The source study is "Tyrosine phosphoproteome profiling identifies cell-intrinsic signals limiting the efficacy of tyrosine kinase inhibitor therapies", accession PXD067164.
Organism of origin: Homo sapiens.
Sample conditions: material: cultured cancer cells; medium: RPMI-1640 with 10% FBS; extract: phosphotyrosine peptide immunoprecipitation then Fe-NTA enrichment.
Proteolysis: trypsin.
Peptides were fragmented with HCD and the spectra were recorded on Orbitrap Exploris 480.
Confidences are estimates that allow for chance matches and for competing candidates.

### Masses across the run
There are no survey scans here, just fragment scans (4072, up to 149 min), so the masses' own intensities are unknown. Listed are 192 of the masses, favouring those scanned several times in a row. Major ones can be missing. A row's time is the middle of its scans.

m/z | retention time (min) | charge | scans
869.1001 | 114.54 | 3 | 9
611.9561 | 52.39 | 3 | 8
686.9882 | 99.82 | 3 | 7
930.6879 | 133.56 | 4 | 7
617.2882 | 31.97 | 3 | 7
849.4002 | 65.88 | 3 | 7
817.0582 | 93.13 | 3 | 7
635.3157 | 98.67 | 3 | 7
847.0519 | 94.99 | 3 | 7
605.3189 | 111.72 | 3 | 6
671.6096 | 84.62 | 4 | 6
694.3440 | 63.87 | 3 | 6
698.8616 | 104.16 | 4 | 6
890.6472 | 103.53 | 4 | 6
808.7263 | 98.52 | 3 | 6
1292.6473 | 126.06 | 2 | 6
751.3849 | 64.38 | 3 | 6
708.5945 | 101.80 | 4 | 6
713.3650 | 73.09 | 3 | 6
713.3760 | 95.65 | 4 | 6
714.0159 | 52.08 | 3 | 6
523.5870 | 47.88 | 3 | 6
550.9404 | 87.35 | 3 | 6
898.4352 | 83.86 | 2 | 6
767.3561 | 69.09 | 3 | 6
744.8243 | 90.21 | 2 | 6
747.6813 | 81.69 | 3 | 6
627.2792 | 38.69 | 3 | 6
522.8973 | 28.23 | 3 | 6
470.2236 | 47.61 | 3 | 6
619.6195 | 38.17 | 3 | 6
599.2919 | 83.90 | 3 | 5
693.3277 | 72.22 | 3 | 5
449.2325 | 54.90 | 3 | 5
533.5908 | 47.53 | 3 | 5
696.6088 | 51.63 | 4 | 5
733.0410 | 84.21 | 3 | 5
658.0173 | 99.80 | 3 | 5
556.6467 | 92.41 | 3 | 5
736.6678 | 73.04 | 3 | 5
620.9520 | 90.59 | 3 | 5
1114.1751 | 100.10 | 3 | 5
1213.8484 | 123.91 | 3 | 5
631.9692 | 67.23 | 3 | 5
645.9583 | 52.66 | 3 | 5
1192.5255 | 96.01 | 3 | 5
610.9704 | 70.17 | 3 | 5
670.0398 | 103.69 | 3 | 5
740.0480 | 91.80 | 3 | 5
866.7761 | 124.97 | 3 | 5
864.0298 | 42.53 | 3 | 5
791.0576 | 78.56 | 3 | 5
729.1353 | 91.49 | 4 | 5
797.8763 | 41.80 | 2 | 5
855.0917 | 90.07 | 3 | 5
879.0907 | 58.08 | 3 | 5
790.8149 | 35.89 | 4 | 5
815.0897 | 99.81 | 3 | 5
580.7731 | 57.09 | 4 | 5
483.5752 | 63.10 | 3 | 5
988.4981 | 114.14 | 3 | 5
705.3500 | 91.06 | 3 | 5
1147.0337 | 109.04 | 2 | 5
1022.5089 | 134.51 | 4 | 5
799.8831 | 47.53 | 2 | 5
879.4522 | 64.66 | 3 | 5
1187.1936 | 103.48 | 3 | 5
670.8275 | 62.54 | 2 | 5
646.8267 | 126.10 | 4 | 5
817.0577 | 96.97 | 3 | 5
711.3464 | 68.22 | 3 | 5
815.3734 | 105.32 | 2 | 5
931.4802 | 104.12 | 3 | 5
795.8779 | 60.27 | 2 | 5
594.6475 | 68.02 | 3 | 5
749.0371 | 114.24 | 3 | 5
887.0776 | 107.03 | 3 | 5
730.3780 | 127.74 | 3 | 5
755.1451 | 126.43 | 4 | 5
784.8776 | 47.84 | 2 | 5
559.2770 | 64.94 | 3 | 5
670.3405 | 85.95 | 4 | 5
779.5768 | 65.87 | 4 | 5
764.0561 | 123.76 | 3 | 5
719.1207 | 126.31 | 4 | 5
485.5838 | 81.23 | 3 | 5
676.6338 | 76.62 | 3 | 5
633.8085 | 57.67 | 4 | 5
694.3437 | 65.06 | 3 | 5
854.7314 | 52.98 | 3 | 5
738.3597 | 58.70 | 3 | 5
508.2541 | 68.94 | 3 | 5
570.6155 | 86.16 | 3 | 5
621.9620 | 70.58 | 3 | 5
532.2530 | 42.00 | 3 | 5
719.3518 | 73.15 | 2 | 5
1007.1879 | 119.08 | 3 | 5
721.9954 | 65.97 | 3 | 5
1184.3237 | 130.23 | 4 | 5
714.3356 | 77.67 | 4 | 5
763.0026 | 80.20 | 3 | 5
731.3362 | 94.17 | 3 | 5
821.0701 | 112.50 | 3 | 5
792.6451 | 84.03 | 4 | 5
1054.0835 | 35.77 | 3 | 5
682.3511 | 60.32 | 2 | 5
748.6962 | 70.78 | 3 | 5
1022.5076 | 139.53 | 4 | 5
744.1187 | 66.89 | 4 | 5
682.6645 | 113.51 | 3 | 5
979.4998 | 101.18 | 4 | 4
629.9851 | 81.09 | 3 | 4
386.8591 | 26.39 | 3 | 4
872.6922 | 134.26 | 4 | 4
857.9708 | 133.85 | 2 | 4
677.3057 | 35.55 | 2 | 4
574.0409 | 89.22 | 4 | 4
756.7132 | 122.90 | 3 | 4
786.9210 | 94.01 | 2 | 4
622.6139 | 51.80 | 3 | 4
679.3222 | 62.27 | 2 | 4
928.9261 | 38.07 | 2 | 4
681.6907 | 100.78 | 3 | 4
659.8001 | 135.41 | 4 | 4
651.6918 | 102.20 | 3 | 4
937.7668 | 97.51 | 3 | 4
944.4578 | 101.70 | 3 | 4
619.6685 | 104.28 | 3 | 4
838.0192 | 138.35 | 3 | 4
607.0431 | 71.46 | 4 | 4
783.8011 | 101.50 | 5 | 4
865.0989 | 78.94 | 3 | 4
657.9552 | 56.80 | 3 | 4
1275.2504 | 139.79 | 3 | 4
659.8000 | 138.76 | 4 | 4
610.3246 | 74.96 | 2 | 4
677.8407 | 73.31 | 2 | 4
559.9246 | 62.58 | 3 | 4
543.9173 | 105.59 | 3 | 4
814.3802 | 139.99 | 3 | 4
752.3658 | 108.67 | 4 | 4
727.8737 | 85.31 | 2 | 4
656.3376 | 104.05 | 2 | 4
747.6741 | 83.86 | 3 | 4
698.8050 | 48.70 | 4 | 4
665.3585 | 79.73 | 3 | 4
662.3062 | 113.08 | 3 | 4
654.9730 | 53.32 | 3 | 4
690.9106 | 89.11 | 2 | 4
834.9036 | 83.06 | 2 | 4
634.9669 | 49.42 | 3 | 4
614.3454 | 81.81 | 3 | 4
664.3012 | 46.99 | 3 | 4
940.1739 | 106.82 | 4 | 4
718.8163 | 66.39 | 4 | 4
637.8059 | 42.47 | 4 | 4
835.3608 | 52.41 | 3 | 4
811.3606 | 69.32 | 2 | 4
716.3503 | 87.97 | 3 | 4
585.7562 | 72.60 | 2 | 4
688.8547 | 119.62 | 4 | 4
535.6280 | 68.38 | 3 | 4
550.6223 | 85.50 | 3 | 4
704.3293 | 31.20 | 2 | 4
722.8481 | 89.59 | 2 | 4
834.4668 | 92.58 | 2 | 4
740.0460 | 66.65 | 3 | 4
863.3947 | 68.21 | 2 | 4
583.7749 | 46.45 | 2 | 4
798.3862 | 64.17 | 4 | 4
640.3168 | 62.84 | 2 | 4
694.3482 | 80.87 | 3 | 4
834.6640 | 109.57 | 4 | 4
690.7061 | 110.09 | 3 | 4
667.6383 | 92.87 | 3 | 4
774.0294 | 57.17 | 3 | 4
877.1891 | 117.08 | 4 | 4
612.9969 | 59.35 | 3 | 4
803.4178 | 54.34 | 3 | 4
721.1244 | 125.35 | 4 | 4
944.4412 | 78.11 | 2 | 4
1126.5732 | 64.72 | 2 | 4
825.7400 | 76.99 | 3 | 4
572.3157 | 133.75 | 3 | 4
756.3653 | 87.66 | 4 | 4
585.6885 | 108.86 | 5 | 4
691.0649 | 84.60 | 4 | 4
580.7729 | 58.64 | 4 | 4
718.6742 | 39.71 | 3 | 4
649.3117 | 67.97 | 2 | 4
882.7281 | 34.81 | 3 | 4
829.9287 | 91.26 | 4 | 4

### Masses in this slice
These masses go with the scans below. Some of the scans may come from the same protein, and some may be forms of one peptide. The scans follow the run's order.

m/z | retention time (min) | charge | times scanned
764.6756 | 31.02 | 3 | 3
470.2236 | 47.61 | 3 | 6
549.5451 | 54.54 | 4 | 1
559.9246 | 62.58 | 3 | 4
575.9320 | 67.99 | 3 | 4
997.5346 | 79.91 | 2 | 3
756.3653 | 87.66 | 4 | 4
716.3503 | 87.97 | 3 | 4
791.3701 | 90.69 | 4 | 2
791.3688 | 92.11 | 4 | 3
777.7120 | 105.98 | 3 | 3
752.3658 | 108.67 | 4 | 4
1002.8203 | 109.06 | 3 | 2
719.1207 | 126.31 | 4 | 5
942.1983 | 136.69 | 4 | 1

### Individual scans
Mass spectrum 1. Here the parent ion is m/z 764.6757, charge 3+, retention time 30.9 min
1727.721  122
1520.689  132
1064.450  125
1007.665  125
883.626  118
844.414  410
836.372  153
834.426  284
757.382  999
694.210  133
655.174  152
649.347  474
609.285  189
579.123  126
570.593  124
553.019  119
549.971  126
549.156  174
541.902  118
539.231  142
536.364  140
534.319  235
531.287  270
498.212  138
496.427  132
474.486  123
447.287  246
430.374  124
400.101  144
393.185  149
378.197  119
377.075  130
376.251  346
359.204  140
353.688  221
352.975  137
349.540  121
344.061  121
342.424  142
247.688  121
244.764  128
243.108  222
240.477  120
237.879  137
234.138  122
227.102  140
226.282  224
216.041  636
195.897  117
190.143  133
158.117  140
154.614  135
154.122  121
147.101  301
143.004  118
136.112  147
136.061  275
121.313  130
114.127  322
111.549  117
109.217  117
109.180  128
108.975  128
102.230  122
Annotated peaks: 216.041 (immonium Y(ph)), 359.204 (y3), 376.251 (b1), 447.287 (b2), 531.287 (y5), 534.319 (b3), 649.347 (b4), 757.382 (y7), 834.426 (b6), 844.414 (y8)
Sequence: [TMTpro]-AASDGQY[Phospho]ENQSPEATSPR
Match probability: 99%

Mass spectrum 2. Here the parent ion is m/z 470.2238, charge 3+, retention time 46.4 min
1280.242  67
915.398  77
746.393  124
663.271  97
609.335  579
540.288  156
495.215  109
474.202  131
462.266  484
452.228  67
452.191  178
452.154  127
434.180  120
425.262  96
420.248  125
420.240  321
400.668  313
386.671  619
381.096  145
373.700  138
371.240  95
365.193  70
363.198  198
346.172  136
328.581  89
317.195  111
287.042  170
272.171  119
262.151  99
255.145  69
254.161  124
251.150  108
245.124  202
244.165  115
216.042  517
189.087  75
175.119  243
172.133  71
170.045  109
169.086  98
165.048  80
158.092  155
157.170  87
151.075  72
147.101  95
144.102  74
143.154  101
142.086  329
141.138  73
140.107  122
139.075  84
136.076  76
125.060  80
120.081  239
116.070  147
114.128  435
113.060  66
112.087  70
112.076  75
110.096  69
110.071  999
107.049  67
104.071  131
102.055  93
Annotated peaks: 110.071 (immonium H), 112.087 (immonium R-NH3), 120.081 (immonium F), 136.076 (immonium Y), 158.092 (y1-NH3), 175.119 (y1), 189.087 (internal TS), 216.042 (immonium Y(ph)), 245.124 (y2-NH3), 262.151 (y2), 346.172 (y3-NH3), 363.198 (y3), 373.700 (y6++), 381.096 (internal Y[Phospho]H), 400.668 (b3++), 420.240 (b1), 462.266 (y4), 474.202 (b4++), 495.215 (y7++), 609.335 (y5), 663.271 (b2), 746.393 (y6)
Sequence: [TMTpro]-DY[Phospho]HFVTSR
Match probability: 99%

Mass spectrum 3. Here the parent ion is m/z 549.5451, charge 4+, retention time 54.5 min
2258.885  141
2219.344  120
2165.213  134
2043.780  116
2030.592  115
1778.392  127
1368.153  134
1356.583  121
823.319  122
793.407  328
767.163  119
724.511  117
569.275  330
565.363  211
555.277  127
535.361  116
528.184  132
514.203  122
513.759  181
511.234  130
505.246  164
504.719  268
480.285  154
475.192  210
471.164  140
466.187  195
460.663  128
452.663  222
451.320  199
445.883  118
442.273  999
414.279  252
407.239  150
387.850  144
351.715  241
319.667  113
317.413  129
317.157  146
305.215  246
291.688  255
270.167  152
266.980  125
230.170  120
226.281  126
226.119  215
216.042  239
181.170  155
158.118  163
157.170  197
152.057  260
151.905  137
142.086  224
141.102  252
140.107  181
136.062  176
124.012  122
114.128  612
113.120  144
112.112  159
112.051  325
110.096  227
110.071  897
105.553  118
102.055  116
Annotated peaks: 110.071 (immonium H), 216.042 (immonium Y(ph)), 226.119 (internal PAG), 270.167 (b2++), 305.215 (tag ion), 351.715 (y3++), 414.279 (a1), 442.273 (b1), 451.320 (y1), 471.164 (internal VY[Phospho]Q), 480.285 (y6++), 505.246 (b6++), 528.184 (internal GVY[Phospho]Q), 565.363 (y2), 569.275 (b7++), 793.407 (y11++)
Sequence: [TMTpro]-HPAGVY[Phospho]QVSGLHNK[TMTpro]
Match probability: 99%

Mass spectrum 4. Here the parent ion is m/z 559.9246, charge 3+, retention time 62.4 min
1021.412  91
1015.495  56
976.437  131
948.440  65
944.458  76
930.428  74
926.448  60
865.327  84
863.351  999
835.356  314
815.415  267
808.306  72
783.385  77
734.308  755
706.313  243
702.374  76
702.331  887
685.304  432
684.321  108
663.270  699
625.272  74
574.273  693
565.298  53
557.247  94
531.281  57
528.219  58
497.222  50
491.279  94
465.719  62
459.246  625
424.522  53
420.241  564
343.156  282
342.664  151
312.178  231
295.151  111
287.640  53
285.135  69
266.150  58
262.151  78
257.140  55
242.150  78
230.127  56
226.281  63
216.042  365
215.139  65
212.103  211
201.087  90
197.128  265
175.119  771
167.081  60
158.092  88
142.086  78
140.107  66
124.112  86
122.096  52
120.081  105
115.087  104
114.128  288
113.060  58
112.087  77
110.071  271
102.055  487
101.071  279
Annotated peaks: 101.071 (immonium Q), 102.055 (immonium E), 110.071 (immonium H), 112.087 (immonium R-NH3), 120.081 (immonium F), 158.092 (y1-NH3), 175.119 (y1), 201.087 (internal AE), 216.042 (immonium Y(ph)), 230.127 (y3++), 242.150 (internal IQ), 257.140 (internal FH-CO), 285.135 (internal FH), 287.640 (y4++), 295.151 (y2-NH3), 312.178 (y2), 342.664 (y5-H2O++), 343.156 (y5-NH3++), 420.241 (b1), 459.246 (y3), 528.219 (internal QDFH), 557.247 (y4-NH3), 574.273 (y4), 663.270 (b2), 684.321 (y5-H2O), 685.304 (y5-NH3), 702.331 (y5), 706.313 (a3), 734.308 (b3), 815.415 (y6), 835.356 (a4), 863.351 (b4), 926.448 (y7-H2O), 944.458 (y7), 948.440 (a5), 976.437 (b5), 1015.495 (y8)
Sequence: [TMTpro]-DY[Phospho]AEIQDFHR
Match probability: 99%

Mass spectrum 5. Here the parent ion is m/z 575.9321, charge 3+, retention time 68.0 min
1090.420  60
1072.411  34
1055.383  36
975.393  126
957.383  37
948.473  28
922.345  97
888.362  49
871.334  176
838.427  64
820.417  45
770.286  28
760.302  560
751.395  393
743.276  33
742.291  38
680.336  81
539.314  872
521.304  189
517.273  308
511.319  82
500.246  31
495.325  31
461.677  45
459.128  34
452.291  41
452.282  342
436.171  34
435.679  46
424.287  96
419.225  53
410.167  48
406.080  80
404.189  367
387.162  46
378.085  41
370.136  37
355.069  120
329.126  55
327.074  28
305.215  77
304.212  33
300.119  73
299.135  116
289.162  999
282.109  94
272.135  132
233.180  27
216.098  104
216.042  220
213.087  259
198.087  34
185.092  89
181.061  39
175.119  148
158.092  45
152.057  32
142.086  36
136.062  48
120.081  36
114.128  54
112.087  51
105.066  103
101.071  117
Annotated peaks: 101.071 (immonium Q), 112.087 (immonium R-NH3), 120.081 (immonium F), 158.092 (y1-NH3), 175.119 (y1), 185.092 (internal SP), 198.087 (internal SQ-H2O), 213.087 (internal PD), 216.042 (immonium Y(ph)), 216.098 (internal SQ), 272.135 (y2-NH3), 282.109 (internal SPD-H2O), 289.162 (y2), 300.119 (internal SPD), 305.215 (tag ion), 387.162 (y3-NH3), 404.189 (y3), 424.287 (a1), 435.679 (y6-H2O++), 436.171 (y6-NH3++), 452.282 (b1), 459.128 (internal SQY[Phospho]), 500.246 (y4-NH3), 511.319 (a2), 517.273 (y4), 521.304 (b2-H2O), 539.314 (b2), 742.291 (y5-H2O), 743.276 (y5-NH3), 751.395 (b4), 760.302 (y5), 820.417 (b5-H2O), 838.427 (b5), 871.334 (y6-NH3), 888.362 (y6), 948.473 (b6-H2O), 957.383 (y7-H2O), 975.393 (y7), 1072.411 (y8-H2O), 1090.420 (y8)
Sequence: [TMTpro]-FSPDSQY[Phospho]IDNR
Match probability: 99%

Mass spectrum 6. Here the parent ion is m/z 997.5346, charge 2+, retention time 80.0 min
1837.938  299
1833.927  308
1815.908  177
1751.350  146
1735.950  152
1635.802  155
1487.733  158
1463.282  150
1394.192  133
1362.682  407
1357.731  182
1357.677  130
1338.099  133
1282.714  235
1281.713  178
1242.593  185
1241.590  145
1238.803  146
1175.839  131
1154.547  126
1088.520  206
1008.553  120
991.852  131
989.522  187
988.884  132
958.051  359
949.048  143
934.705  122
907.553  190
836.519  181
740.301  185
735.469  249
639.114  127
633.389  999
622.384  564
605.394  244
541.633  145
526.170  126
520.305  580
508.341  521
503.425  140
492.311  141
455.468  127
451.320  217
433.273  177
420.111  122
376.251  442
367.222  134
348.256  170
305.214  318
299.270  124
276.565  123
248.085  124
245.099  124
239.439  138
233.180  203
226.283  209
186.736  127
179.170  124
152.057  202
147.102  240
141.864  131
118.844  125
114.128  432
Annotated peaks: 305.214 (tag ion), 348.256 (a1), 376.251 (b1), 433.273 (b2), 451.320 (y1), 492.311 (a3), 508.341 (y2), 520.305 (b3), 526.170 (internal PNY[Phospho]A), 605.394 (a4), 622.384 (y3), 633.389 (b4), 735.469 (y4), 740.301 (internal PNY[Phospho]ATI), 836.519 (y5), 907.553 (y6), 1241.590 (b9-H2O), 1242.593 (b9-H2O 13C)
Sequence: [TMTpro]-AGSLPNY[Phospho]ATINGK[TMTpro]
Match probability: 99%

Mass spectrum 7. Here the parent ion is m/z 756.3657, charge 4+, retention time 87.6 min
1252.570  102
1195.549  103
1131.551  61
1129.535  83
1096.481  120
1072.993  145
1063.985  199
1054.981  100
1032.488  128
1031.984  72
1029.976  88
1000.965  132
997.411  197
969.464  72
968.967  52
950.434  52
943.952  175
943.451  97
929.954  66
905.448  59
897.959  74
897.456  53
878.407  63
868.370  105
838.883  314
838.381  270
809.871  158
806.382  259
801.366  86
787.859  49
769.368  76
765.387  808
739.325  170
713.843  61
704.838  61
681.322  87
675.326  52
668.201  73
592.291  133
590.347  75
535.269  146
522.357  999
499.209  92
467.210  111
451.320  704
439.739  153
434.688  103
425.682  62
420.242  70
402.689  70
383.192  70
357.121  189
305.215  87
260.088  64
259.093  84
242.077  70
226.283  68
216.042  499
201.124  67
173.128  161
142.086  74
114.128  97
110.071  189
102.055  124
Annotated peaks: 102.055 (immonium E), 110.071 (immonium H), 173.128 (internal SL-CO), 201.124 (internal SL), 216.042 (immonium Y(ph)), 242.077 (internal DGS-H2O), 259.093 (internal EE), 260.088 (internal DGS), 305.215 (tag ion), 357.121 (internal LY[Phospho]), 383.192 (internal GPLD), 420.242 (b1), 439.739 (y4++), 451.320 (y1), 522.357 (y2), 535.269 (b2), 592.291 (b3), 675.326 (b4-CH4SO), 739.325 (b4), 765.387 (y3), 809.871 (b12++), 838.381 (b13++), 838.883 (b13++ 13C), 868.370 (b5), 905.448 (y14-H2O++), 943.451 (b15++), 943.952 (b15++ 13C), 997.411 (b6), 1000.965 (b16++), 1032.488 (b7-CH4SO), 1063.985 (b18-H2O++), 1072.993 (b18++), 1096.481 (b7), 1129.535 (b19++), 1131.551 (b8-CH4SO), 1195.549 (b8), 1252.570 (b9)
Sequence: [TMTpro]-DDGM[Oxidation]EEVVGHTQGPLDGSLY[Phospho]AK[TMTpro]
Match probability: 99%

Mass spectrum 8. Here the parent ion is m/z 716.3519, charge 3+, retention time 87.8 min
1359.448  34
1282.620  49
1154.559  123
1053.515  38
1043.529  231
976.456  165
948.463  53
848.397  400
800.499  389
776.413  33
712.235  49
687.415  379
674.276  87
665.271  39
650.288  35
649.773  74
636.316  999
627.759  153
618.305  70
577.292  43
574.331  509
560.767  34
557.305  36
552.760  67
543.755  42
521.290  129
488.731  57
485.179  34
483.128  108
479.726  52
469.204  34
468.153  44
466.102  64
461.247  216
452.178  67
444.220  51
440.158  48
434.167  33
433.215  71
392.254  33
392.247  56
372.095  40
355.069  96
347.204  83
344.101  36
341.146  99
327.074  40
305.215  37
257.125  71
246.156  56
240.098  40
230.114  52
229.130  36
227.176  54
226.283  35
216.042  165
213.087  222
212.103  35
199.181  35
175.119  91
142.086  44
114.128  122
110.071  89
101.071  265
Annotated peaks: 101.071 (immonium Q), 175.119 (y1), 199.181 (internal LI-CO), 213.087 (internal DP), 216.042 (immonium Y(ph)), 227.176 (internal LI), 229.130 (y2-NH3), 246.156 (y2), 257.125 (internal QQ), 305.215 (tag ion), 341.146 (internal PDQ), 344.101 (internal QY[Phospho]-CO), 347.204 (y3), 372.095 (internal QY[Phospho]), 392.247 (b1), 444.220 (y4-NH3), 461.247 (y4), 469.204 (internal PDQQ), 485.179 (internal QY[Phospho]L), 521.290 (b2), 557.305 (y5-NH3), 574.331 (y5), 577.292 (y9-H2O++), 618.305 (b3-H2O), 636.316 (b3), 687.415 (y6), 712.235 (internal PDQQY[Phospho]), 800.499 (y7), 848.397 (b5), 948.463 (a6), 976.456 (b6), 1043.529 (y8), 1154.559 (y9-NH3), 1282.620 (y10-NH3)
Sequence: [TMTpro]-SEDPDQQY[Phospho]LILNTAR
Match probability: 99%

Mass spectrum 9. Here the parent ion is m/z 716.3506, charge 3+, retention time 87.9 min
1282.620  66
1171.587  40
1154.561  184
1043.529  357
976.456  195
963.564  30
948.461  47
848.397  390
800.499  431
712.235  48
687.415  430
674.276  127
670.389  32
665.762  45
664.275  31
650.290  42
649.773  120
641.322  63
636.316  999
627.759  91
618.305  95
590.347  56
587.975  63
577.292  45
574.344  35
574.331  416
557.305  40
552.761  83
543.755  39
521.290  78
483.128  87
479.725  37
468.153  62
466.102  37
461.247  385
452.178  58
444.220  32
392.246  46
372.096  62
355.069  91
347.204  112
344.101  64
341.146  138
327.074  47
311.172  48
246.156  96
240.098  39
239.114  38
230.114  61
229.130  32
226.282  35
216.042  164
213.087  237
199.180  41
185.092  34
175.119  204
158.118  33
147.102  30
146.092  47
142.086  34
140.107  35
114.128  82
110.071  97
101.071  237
The same precursor as scan 8 and at about the same time. Recurring here: scan 8's y1, y2, y3, y4, y5, y6, y7 and y8.
Annotated peaks: 101.071 (immonium Q), 175.119 (y1), 185.092 (internal DP-CO), 213.087 (internal DP), 216.042 (immonium Y(ph)), 229.130 (y2-NH3), 246.156 (y2), 341.146 (internal PDQ), 344.101 (internal QY[Phospho]-CO), 347.204 (y3), 372.096 (internal QY[Phospho]), 392.246 (b1), 444.220 (y4-NH3), 461.247 (y4), 521.290 (b2), 557.305 (y5-NH3), 574.331 (y5), 577.292 (y9-H2O++), 618.305 (b3-H2O), 636.316 (b3), 641.322 (y10-H2O++), 670.389 (y6-NH3), 687.415 (y6), 712.235 (internal PDQQY[Phospho]), 800.499 (y7), 848.397 (b5), 948.461 (a6), 976.456 (b6), 1043.529 (y8), 1154.561 (y9-NH3), 1171.587 (y9), 1282.620 (y10-NH3)
Sequence: [TMTpro]-SEDPDQQY[Phospho]LILNTAR
Match probability: 99%

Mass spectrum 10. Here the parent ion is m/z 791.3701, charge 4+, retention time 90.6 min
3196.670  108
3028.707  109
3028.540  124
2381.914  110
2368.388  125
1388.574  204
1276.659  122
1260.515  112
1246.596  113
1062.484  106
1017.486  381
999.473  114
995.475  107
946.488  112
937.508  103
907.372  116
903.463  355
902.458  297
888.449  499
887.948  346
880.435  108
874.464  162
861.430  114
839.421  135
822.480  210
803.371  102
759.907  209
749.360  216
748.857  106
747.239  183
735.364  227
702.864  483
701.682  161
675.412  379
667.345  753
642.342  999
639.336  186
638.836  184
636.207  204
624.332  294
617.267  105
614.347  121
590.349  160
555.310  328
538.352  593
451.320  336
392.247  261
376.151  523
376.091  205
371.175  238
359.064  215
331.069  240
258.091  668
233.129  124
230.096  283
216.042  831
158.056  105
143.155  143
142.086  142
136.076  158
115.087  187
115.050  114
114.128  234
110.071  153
Annotated peaks: 110.071 (immonium H), 136.076 (immonium Y), 216.042 (immonium Y(ph)), 230.096 (internal PC[Carbamidomethyl]-CO), 258.091 (internal PC[Carbamidomethyl]), 331.069 (internal DY[Phospho]-CO), 359.064 (internal DY[Phospho]), 371.175 (internal PC[Carbamidomethyl]L), 376.151 (internal PYD), 392.247 (b1), 451.320 (y1), 538.352 (y2), 555.310 (b2), 614.347 (a3), 624.332 (b3-H2O), 638.836 (y8++), 639.336 (y8++ 13C), 642.342 (b3), 667.345 (y9++), 675.412 (y3), 702.864 (y10++), 747.239 (internal PYDY[Phospho]Q), 822.480 (y4), 839.421 (y12++), 874.464 (a5), 887.948 (y13++), 888.449 (y13++ 13C), 902.458 (b5), 937.508 (y5), 999.473 (b6-H2O), 1017.486 (b6), 1260.515 (b7), 1276.659 (y8), 1388.574 (b8)
Sequence: [TMTpro]-SYSPYDY[Phospho]QPC[Carbamidomethyl]LAGPNQDFHSK[TMTpro]
Match probability: 99%

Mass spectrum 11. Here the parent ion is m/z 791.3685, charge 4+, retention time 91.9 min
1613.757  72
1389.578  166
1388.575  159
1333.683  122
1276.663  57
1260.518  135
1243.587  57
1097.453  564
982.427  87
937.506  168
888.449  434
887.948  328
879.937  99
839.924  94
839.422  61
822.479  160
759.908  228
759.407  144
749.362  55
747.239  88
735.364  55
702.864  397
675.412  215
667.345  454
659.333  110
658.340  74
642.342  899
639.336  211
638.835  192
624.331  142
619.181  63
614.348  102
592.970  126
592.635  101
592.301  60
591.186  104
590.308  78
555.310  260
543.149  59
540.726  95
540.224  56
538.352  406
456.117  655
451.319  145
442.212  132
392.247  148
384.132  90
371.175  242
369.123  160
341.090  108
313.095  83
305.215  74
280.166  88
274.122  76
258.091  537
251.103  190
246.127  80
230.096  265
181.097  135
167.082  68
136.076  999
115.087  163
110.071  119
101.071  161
The same precursor as scan 10. A modification may sit on another residue here, which would move the fragments between the two sites. Shared peaks include scan 10's y4, y5, y8, y8++, y9++, y10++, y12++ and y13++.
Annotated peaks: 101.071 (immonium Q), 110.071 (immonium H), 136.076 (immonium Y), 230.096 (internal PC[Carbamidomethyl]-CO), 246.127 (internal C[Carbamidomethyl]L-CO), 251.103 (internal YS), 258.091 (internal PC[Carbamidomethyl]), 274.122 (internal C[Carbamidomethyl]L), 305.215 (tag ion), 313.095 (internal PY[Phospho]-CO), 341.090 (internal PY[Phospho]), 371.175 (internal PC[Carbamidomethyl]L), 392.247 (b1), 442.212 (internal PC[Carbamidomethyl]LA), 451.319 (y1), 456.117 (internal PY[Phospho]D), 538.352 (y2), 543.149 (internal SPY[Phospho]D), 555.310 (b2), 590.308 (y7++), 591.186 (internal YSPY[Phospho]), 592.301 (y13+++), 592.635 (y13+++ 13C), 592.970 (y13+++ 13C2), 614.348 (a3), 619.181 (internal PY[Phospho]DY), 624.331 (b3-H2O), 638.835 (y8++), 639.336 (y8++ 13C), 642.342 (b3), 658.340 (y9-H2O++), 667.345 (y9++), 675.412 (y3), 702.864 (y10++), 747.239 (internal PY[Phospho]DYQ), 759.407 (y11++), 759.908 (y11++ 13C), 822.479 (y4), 839.422 (y12++), 839.924 (y12++ 13C), 887.948 (y13++), 888.449 (y13++ 13C), 937.506 (y5), 982.427 (b5), 1097.453 (b6), 1260.518 (b7), 1276.663 (y8), 1333.683 (y9), 1388.575 (b8), 1389.578 (b8 13C)
Sequence: [TMTpro]-SYSPY[Phospho]DYQPC[Carbamidomethyl]LAGPNQDFHSK[TMTpro]
Match probability: 99%

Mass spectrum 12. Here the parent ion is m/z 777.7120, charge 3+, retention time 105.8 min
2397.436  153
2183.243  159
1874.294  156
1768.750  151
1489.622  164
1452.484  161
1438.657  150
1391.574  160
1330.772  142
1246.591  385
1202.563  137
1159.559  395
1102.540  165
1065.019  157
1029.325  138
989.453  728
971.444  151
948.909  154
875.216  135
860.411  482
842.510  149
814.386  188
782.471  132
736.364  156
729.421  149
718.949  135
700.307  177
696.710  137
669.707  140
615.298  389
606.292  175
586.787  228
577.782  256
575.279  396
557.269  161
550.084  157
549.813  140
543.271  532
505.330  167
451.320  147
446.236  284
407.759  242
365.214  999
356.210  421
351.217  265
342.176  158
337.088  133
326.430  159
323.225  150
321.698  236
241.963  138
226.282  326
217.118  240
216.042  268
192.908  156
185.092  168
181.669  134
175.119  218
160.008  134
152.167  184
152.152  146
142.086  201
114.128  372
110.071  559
Annotated peaks: 110.071 (immonium H), 175.119 (y1), 185.092 (internal SP), 216.042 (immonium Y(ph)), 321.698 (b3++), 342.176 (y3-NH3), 356.210 (b4-H2O++), 365.214 (b4++), 446.236 (y4), 505.330 (b2), 543.271 (b6++), 557.269 (y5-H2O), 575.279 (y5), 577.782 (b7-H2O++), 586.787 (b7++), 606.292 (b8-H2O++), 615.298 (b8++), 729.421 (b4), 736.364 (b10++), 842.510 (b5), 860.411 (y8), 948.909 (y17-NH3++), 971.444 (y9-H2O), 989.453 (y9), 1102.540 (y10), 1159.559 (y11), 1246.591 (y12), 1489.622 (y13)
Sequence: [TMTpro]-ISHSLY[Phospho]SGIEGLDESPSR
Match probability: 99%

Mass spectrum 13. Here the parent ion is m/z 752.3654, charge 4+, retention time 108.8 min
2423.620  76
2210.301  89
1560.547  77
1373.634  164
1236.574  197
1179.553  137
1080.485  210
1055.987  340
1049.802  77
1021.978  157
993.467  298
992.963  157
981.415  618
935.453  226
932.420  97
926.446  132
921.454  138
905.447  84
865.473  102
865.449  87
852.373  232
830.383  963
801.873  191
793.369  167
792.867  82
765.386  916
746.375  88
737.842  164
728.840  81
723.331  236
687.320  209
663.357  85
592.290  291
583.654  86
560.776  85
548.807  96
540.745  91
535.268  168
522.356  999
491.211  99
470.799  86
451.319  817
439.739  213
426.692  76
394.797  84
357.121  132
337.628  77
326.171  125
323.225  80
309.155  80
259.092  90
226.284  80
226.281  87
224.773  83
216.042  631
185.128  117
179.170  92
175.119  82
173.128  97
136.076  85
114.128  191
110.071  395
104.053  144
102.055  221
Relative to scan 7, this peptide measures about 16.00 Da lighter. Recurring here: scan 7's b2, b3, y1, y2, y3 and y4++. Moved by the same mass: that scan's b4 to 723.331, b5 to 852.373, b6 to 981.415, b7 to 1080.485, b8 to 1179.553.
Annotated peaks: 102.055 (immonium E), 104.053 (immonium M), 110.071 (immonium H), 136.076 (immonium Y), 216.042 (immonium Y(ph)), 259.092 (internal EE), 326.171 (internal PLD), 357.121 (internal LY[Phospho]), 439.739 (y4++), 451.319 (y1), 522.356 (y2), 535.268 (b2), 592.290 (b3), 687.320 (b10++), 723.331 (b4), 728.840 (b11-H2O++), 737.842 (b11++), 765.386 (y3), 792.867 (b12-H2O++), 801.873 (b12++), 830.383 (b13++), 852.373 (b5), 905.447 (y14-H2O++), 926.446 (b15-H2O++), 935.453 (b15++), 981.415 (b6), 992.963 (b16++), 993.467 (b16++ 13C), 1055.987 (b18-H2O++), 1080.485 (b7), 1179.553 (b8), 1236.574 (b9), 1373.634 (b10)
Sequence: [TMTpro]-DDGMEEVVGHTQGPLDGSLY[Phospho]AK[TMTpro]
Match probability: 99%

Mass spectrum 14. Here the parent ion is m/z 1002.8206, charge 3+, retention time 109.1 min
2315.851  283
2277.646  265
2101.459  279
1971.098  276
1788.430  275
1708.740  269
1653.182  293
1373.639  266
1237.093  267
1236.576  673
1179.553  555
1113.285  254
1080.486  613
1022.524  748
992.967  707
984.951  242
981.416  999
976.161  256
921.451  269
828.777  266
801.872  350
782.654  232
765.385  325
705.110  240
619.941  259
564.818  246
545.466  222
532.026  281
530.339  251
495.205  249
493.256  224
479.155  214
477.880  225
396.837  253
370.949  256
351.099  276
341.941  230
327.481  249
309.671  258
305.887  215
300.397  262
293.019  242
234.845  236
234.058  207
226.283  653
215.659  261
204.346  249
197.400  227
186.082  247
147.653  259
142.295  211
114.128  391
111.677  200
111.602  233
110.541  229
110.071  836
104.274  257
Same neutral mass as scan 13, in a different charge state and at about the same time. Recurring here: that scan's b6, b7, b8, b9, b10, b12++, b16++ and y3.
Annotated peaks: 110.071 (immonium H), 765.385 (y3), 801.872 (b12++), 981.416 (b6), 992.967 (b16++), 1022.524 (y6), 1080.486 (b7), 1179.553 (b8), 1236.576 (b9), 1373.639 (b10)
Sequence: [TMTpro]-DDGMEEVVGHTQGPLDGSLY[Phospho]AK[TMTpro]
Match probability: 90%

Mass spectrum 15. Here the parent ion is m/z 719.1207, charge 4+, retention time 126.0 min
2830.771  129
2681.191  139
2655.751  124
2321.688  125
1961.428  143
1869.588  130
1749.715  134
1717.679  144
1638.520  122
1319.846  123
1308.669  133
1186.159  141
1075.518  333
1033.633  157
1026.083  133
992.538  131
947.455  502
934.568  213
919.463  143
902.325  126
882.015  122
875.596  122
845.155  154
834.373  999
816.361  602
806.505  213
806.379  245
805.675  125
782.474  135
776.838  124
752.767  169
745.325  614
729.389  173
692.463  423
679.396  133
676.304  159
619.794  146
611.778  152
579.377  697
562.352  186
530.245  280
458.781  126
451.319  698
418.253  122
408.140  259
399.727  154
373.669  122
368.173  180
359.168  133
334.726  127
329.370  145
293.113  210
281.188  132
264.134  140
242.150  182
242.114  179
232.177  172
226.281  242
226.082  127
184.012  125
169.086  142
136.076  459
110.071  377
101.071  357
Annotated peaks: 101.071 (immonium Q), 136.076 (immonium Y), 242.150 (internal LQ), 293.113 (internal YE), 408.140 (internal YED), 451.319 (y1), 562.352 (y2-NH3), 579.377 (y2), 676.304 (b3), 692.463 (y3), 745.325 (b4-H2O), 806.379 (a5), 806.505 (y4), 816.361 (b5-H2O), 834.373 (b5), 919.463 (a6), 934.568 (y5), 947.455 (b6), 1033.633 (y6), 1075.518 (b7)
Sequence: [TMTpro]-Y[Phospho]AGSALQYEDVSTAVQNLQK[TMTpro]
Match probability: 99%

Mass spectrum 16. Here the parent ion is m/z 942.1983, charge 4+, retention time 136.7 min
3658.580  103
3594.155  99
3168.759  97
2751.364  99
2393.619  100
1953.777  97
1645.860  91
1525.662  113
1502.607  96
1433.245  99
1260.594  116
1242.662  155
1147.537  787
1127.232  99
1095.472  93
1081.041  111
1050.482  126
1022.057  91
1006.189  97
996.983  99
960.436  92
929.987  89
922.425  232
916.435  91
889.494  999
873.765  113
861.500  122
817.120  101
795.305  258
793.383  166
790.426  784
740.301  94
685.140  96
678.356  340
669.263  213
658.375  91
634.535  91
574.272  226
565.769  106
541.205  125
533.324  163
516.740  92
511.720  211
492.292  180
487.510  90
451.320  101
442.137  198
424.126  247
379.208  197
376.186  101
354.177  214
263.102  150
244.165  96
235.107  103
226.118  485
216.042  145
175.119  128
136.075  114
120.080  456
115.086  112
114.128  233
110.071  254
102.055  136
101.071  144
Annotated peaks: 101.071 (immonium Q), 102.055 (immonium E), 120.080 (immonium F), 136.075 (immonium Y), 175.119 (y1), 216.042 (immonium Y(ph)), 226.118 (internal PQ), 235.107 (internal FD-CO), 263.102 (internal FD), 354.177 (internal PQQ), 376.186 (internal LFD), 379.208 (y3), 424.126 (internal PTY[Phospho]-H2O), 442.137 (internal PTY[Phospho]), 492.292 (y4), 516.740 (y9-H2O++), 533.324 (b2), 541.205 (internal PTY[Phospho]V), 574.272 (y10++), 669.263 (internal PTY[Phospho]VQ), 678.356 (y6), 740.301 (internal PTY[Phospho]VQA), 790.426 (b4), 793.383 (y7), 795.305 (internal PQQPTY[Phospho]), 861.500 (a5), 889.494 (b5), 922.425 (y8), 1050.482 (y9), 1147.537 (y10), 1242.662 (b8)
Sequence: [TMTpro]-DIEQVPQQPTY[Phospho]VQALFDFDPQEDGELGFR
Match probability: 85%
Alternative assignments: anything else [15%]

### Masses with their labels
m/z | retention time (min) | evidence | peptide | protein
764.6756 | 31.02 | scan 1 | [TMTpro]-AASDGQY[Phospho]ENQSPEATSPR | TNS1
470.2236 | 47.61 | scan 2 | [TMTpro]-DY[Phospho]HFVTSR | DLG1
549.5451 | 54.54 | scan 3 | [TMTpro]-HPAGVY[Phospho]QVSGLHNK[TMTpro] | TNS1
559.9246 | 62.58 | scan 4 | [TMTpro]-DY[Phospho]AEIQDFHR | PARD3
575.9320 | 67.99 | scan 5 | [TMTpro]-FSPDSQY[Phospho]IDNR | PARD3
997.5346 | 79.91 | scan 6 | [TMTpro]-AGSLPNY[Phospho]ATINGK[TMTpro] | TNS1
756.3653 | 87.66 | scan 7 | [TMTpro]-DDGM[Oxidation]EEVVGHTQGPLDGSLY[Phospho]AK[TMTpro] | TNS1
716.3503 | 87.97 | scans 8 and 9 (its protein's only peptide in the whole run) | [TMTpro]-SEDPDQQY[Phospho]LILNTAR | VPS35 (rests on one peptide)
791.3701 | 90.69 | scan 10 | [TMTpro]-SYSPYDY[Phospho]QPC[Carbamidomethyl]LAGPNQDFHSK[TMTpro] | TNS1
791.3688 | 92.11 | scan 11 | [TMTpro]-SYSPY[Phospho]DYQPC[Carbamidomethyl]LAGPNQDFHSK[TMTpro] | TNS1
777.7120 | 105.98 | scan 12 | [TMTpro]-ISHSLY[Phospho]SGIEGLDESPSR | PARD3
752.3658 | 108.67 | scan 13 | [TMTpro]-DDGMEEVVGHTQGPLDGSLY[Phospho]AK[TMTpro] | TNS1
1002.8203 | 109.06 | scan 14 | [TMTpro]-DDGMEEVVGHTQGPLDGSLY[Phospho]AK[TMTpro] | TNS1
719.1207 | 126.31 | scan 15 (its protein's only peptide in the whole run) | [TMTpro]-Y[Phospho]AGSALQYEDVSTAVQNLQK[TMTpro] | VTA1 (rests on one peptide)
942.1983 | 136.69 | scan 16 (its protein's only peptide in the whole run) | [TMTpro]-DIEQVPQQPTY[Phospho]VQALFDFDPQEDGELGFR | GRB2 (rests on one peptide)

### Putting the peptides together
- Scans 1, 3, 6, 7, 10, 11, 13 and 14: 5 peptides of Tensin-1 (TNS1, Q9HBL0). These scans cover residues 472-493, 917-937, 1022-1039, 1353-1366 and 1502-1514 of its 1839 residues.
- Scans 4, 5 and 12: 3 peptides of Partitioning defective 3 homolog (PARD3, Q8TEW0). These scans cover residues 382-392, 714-731 and 1079-1088 of its 1356 residues.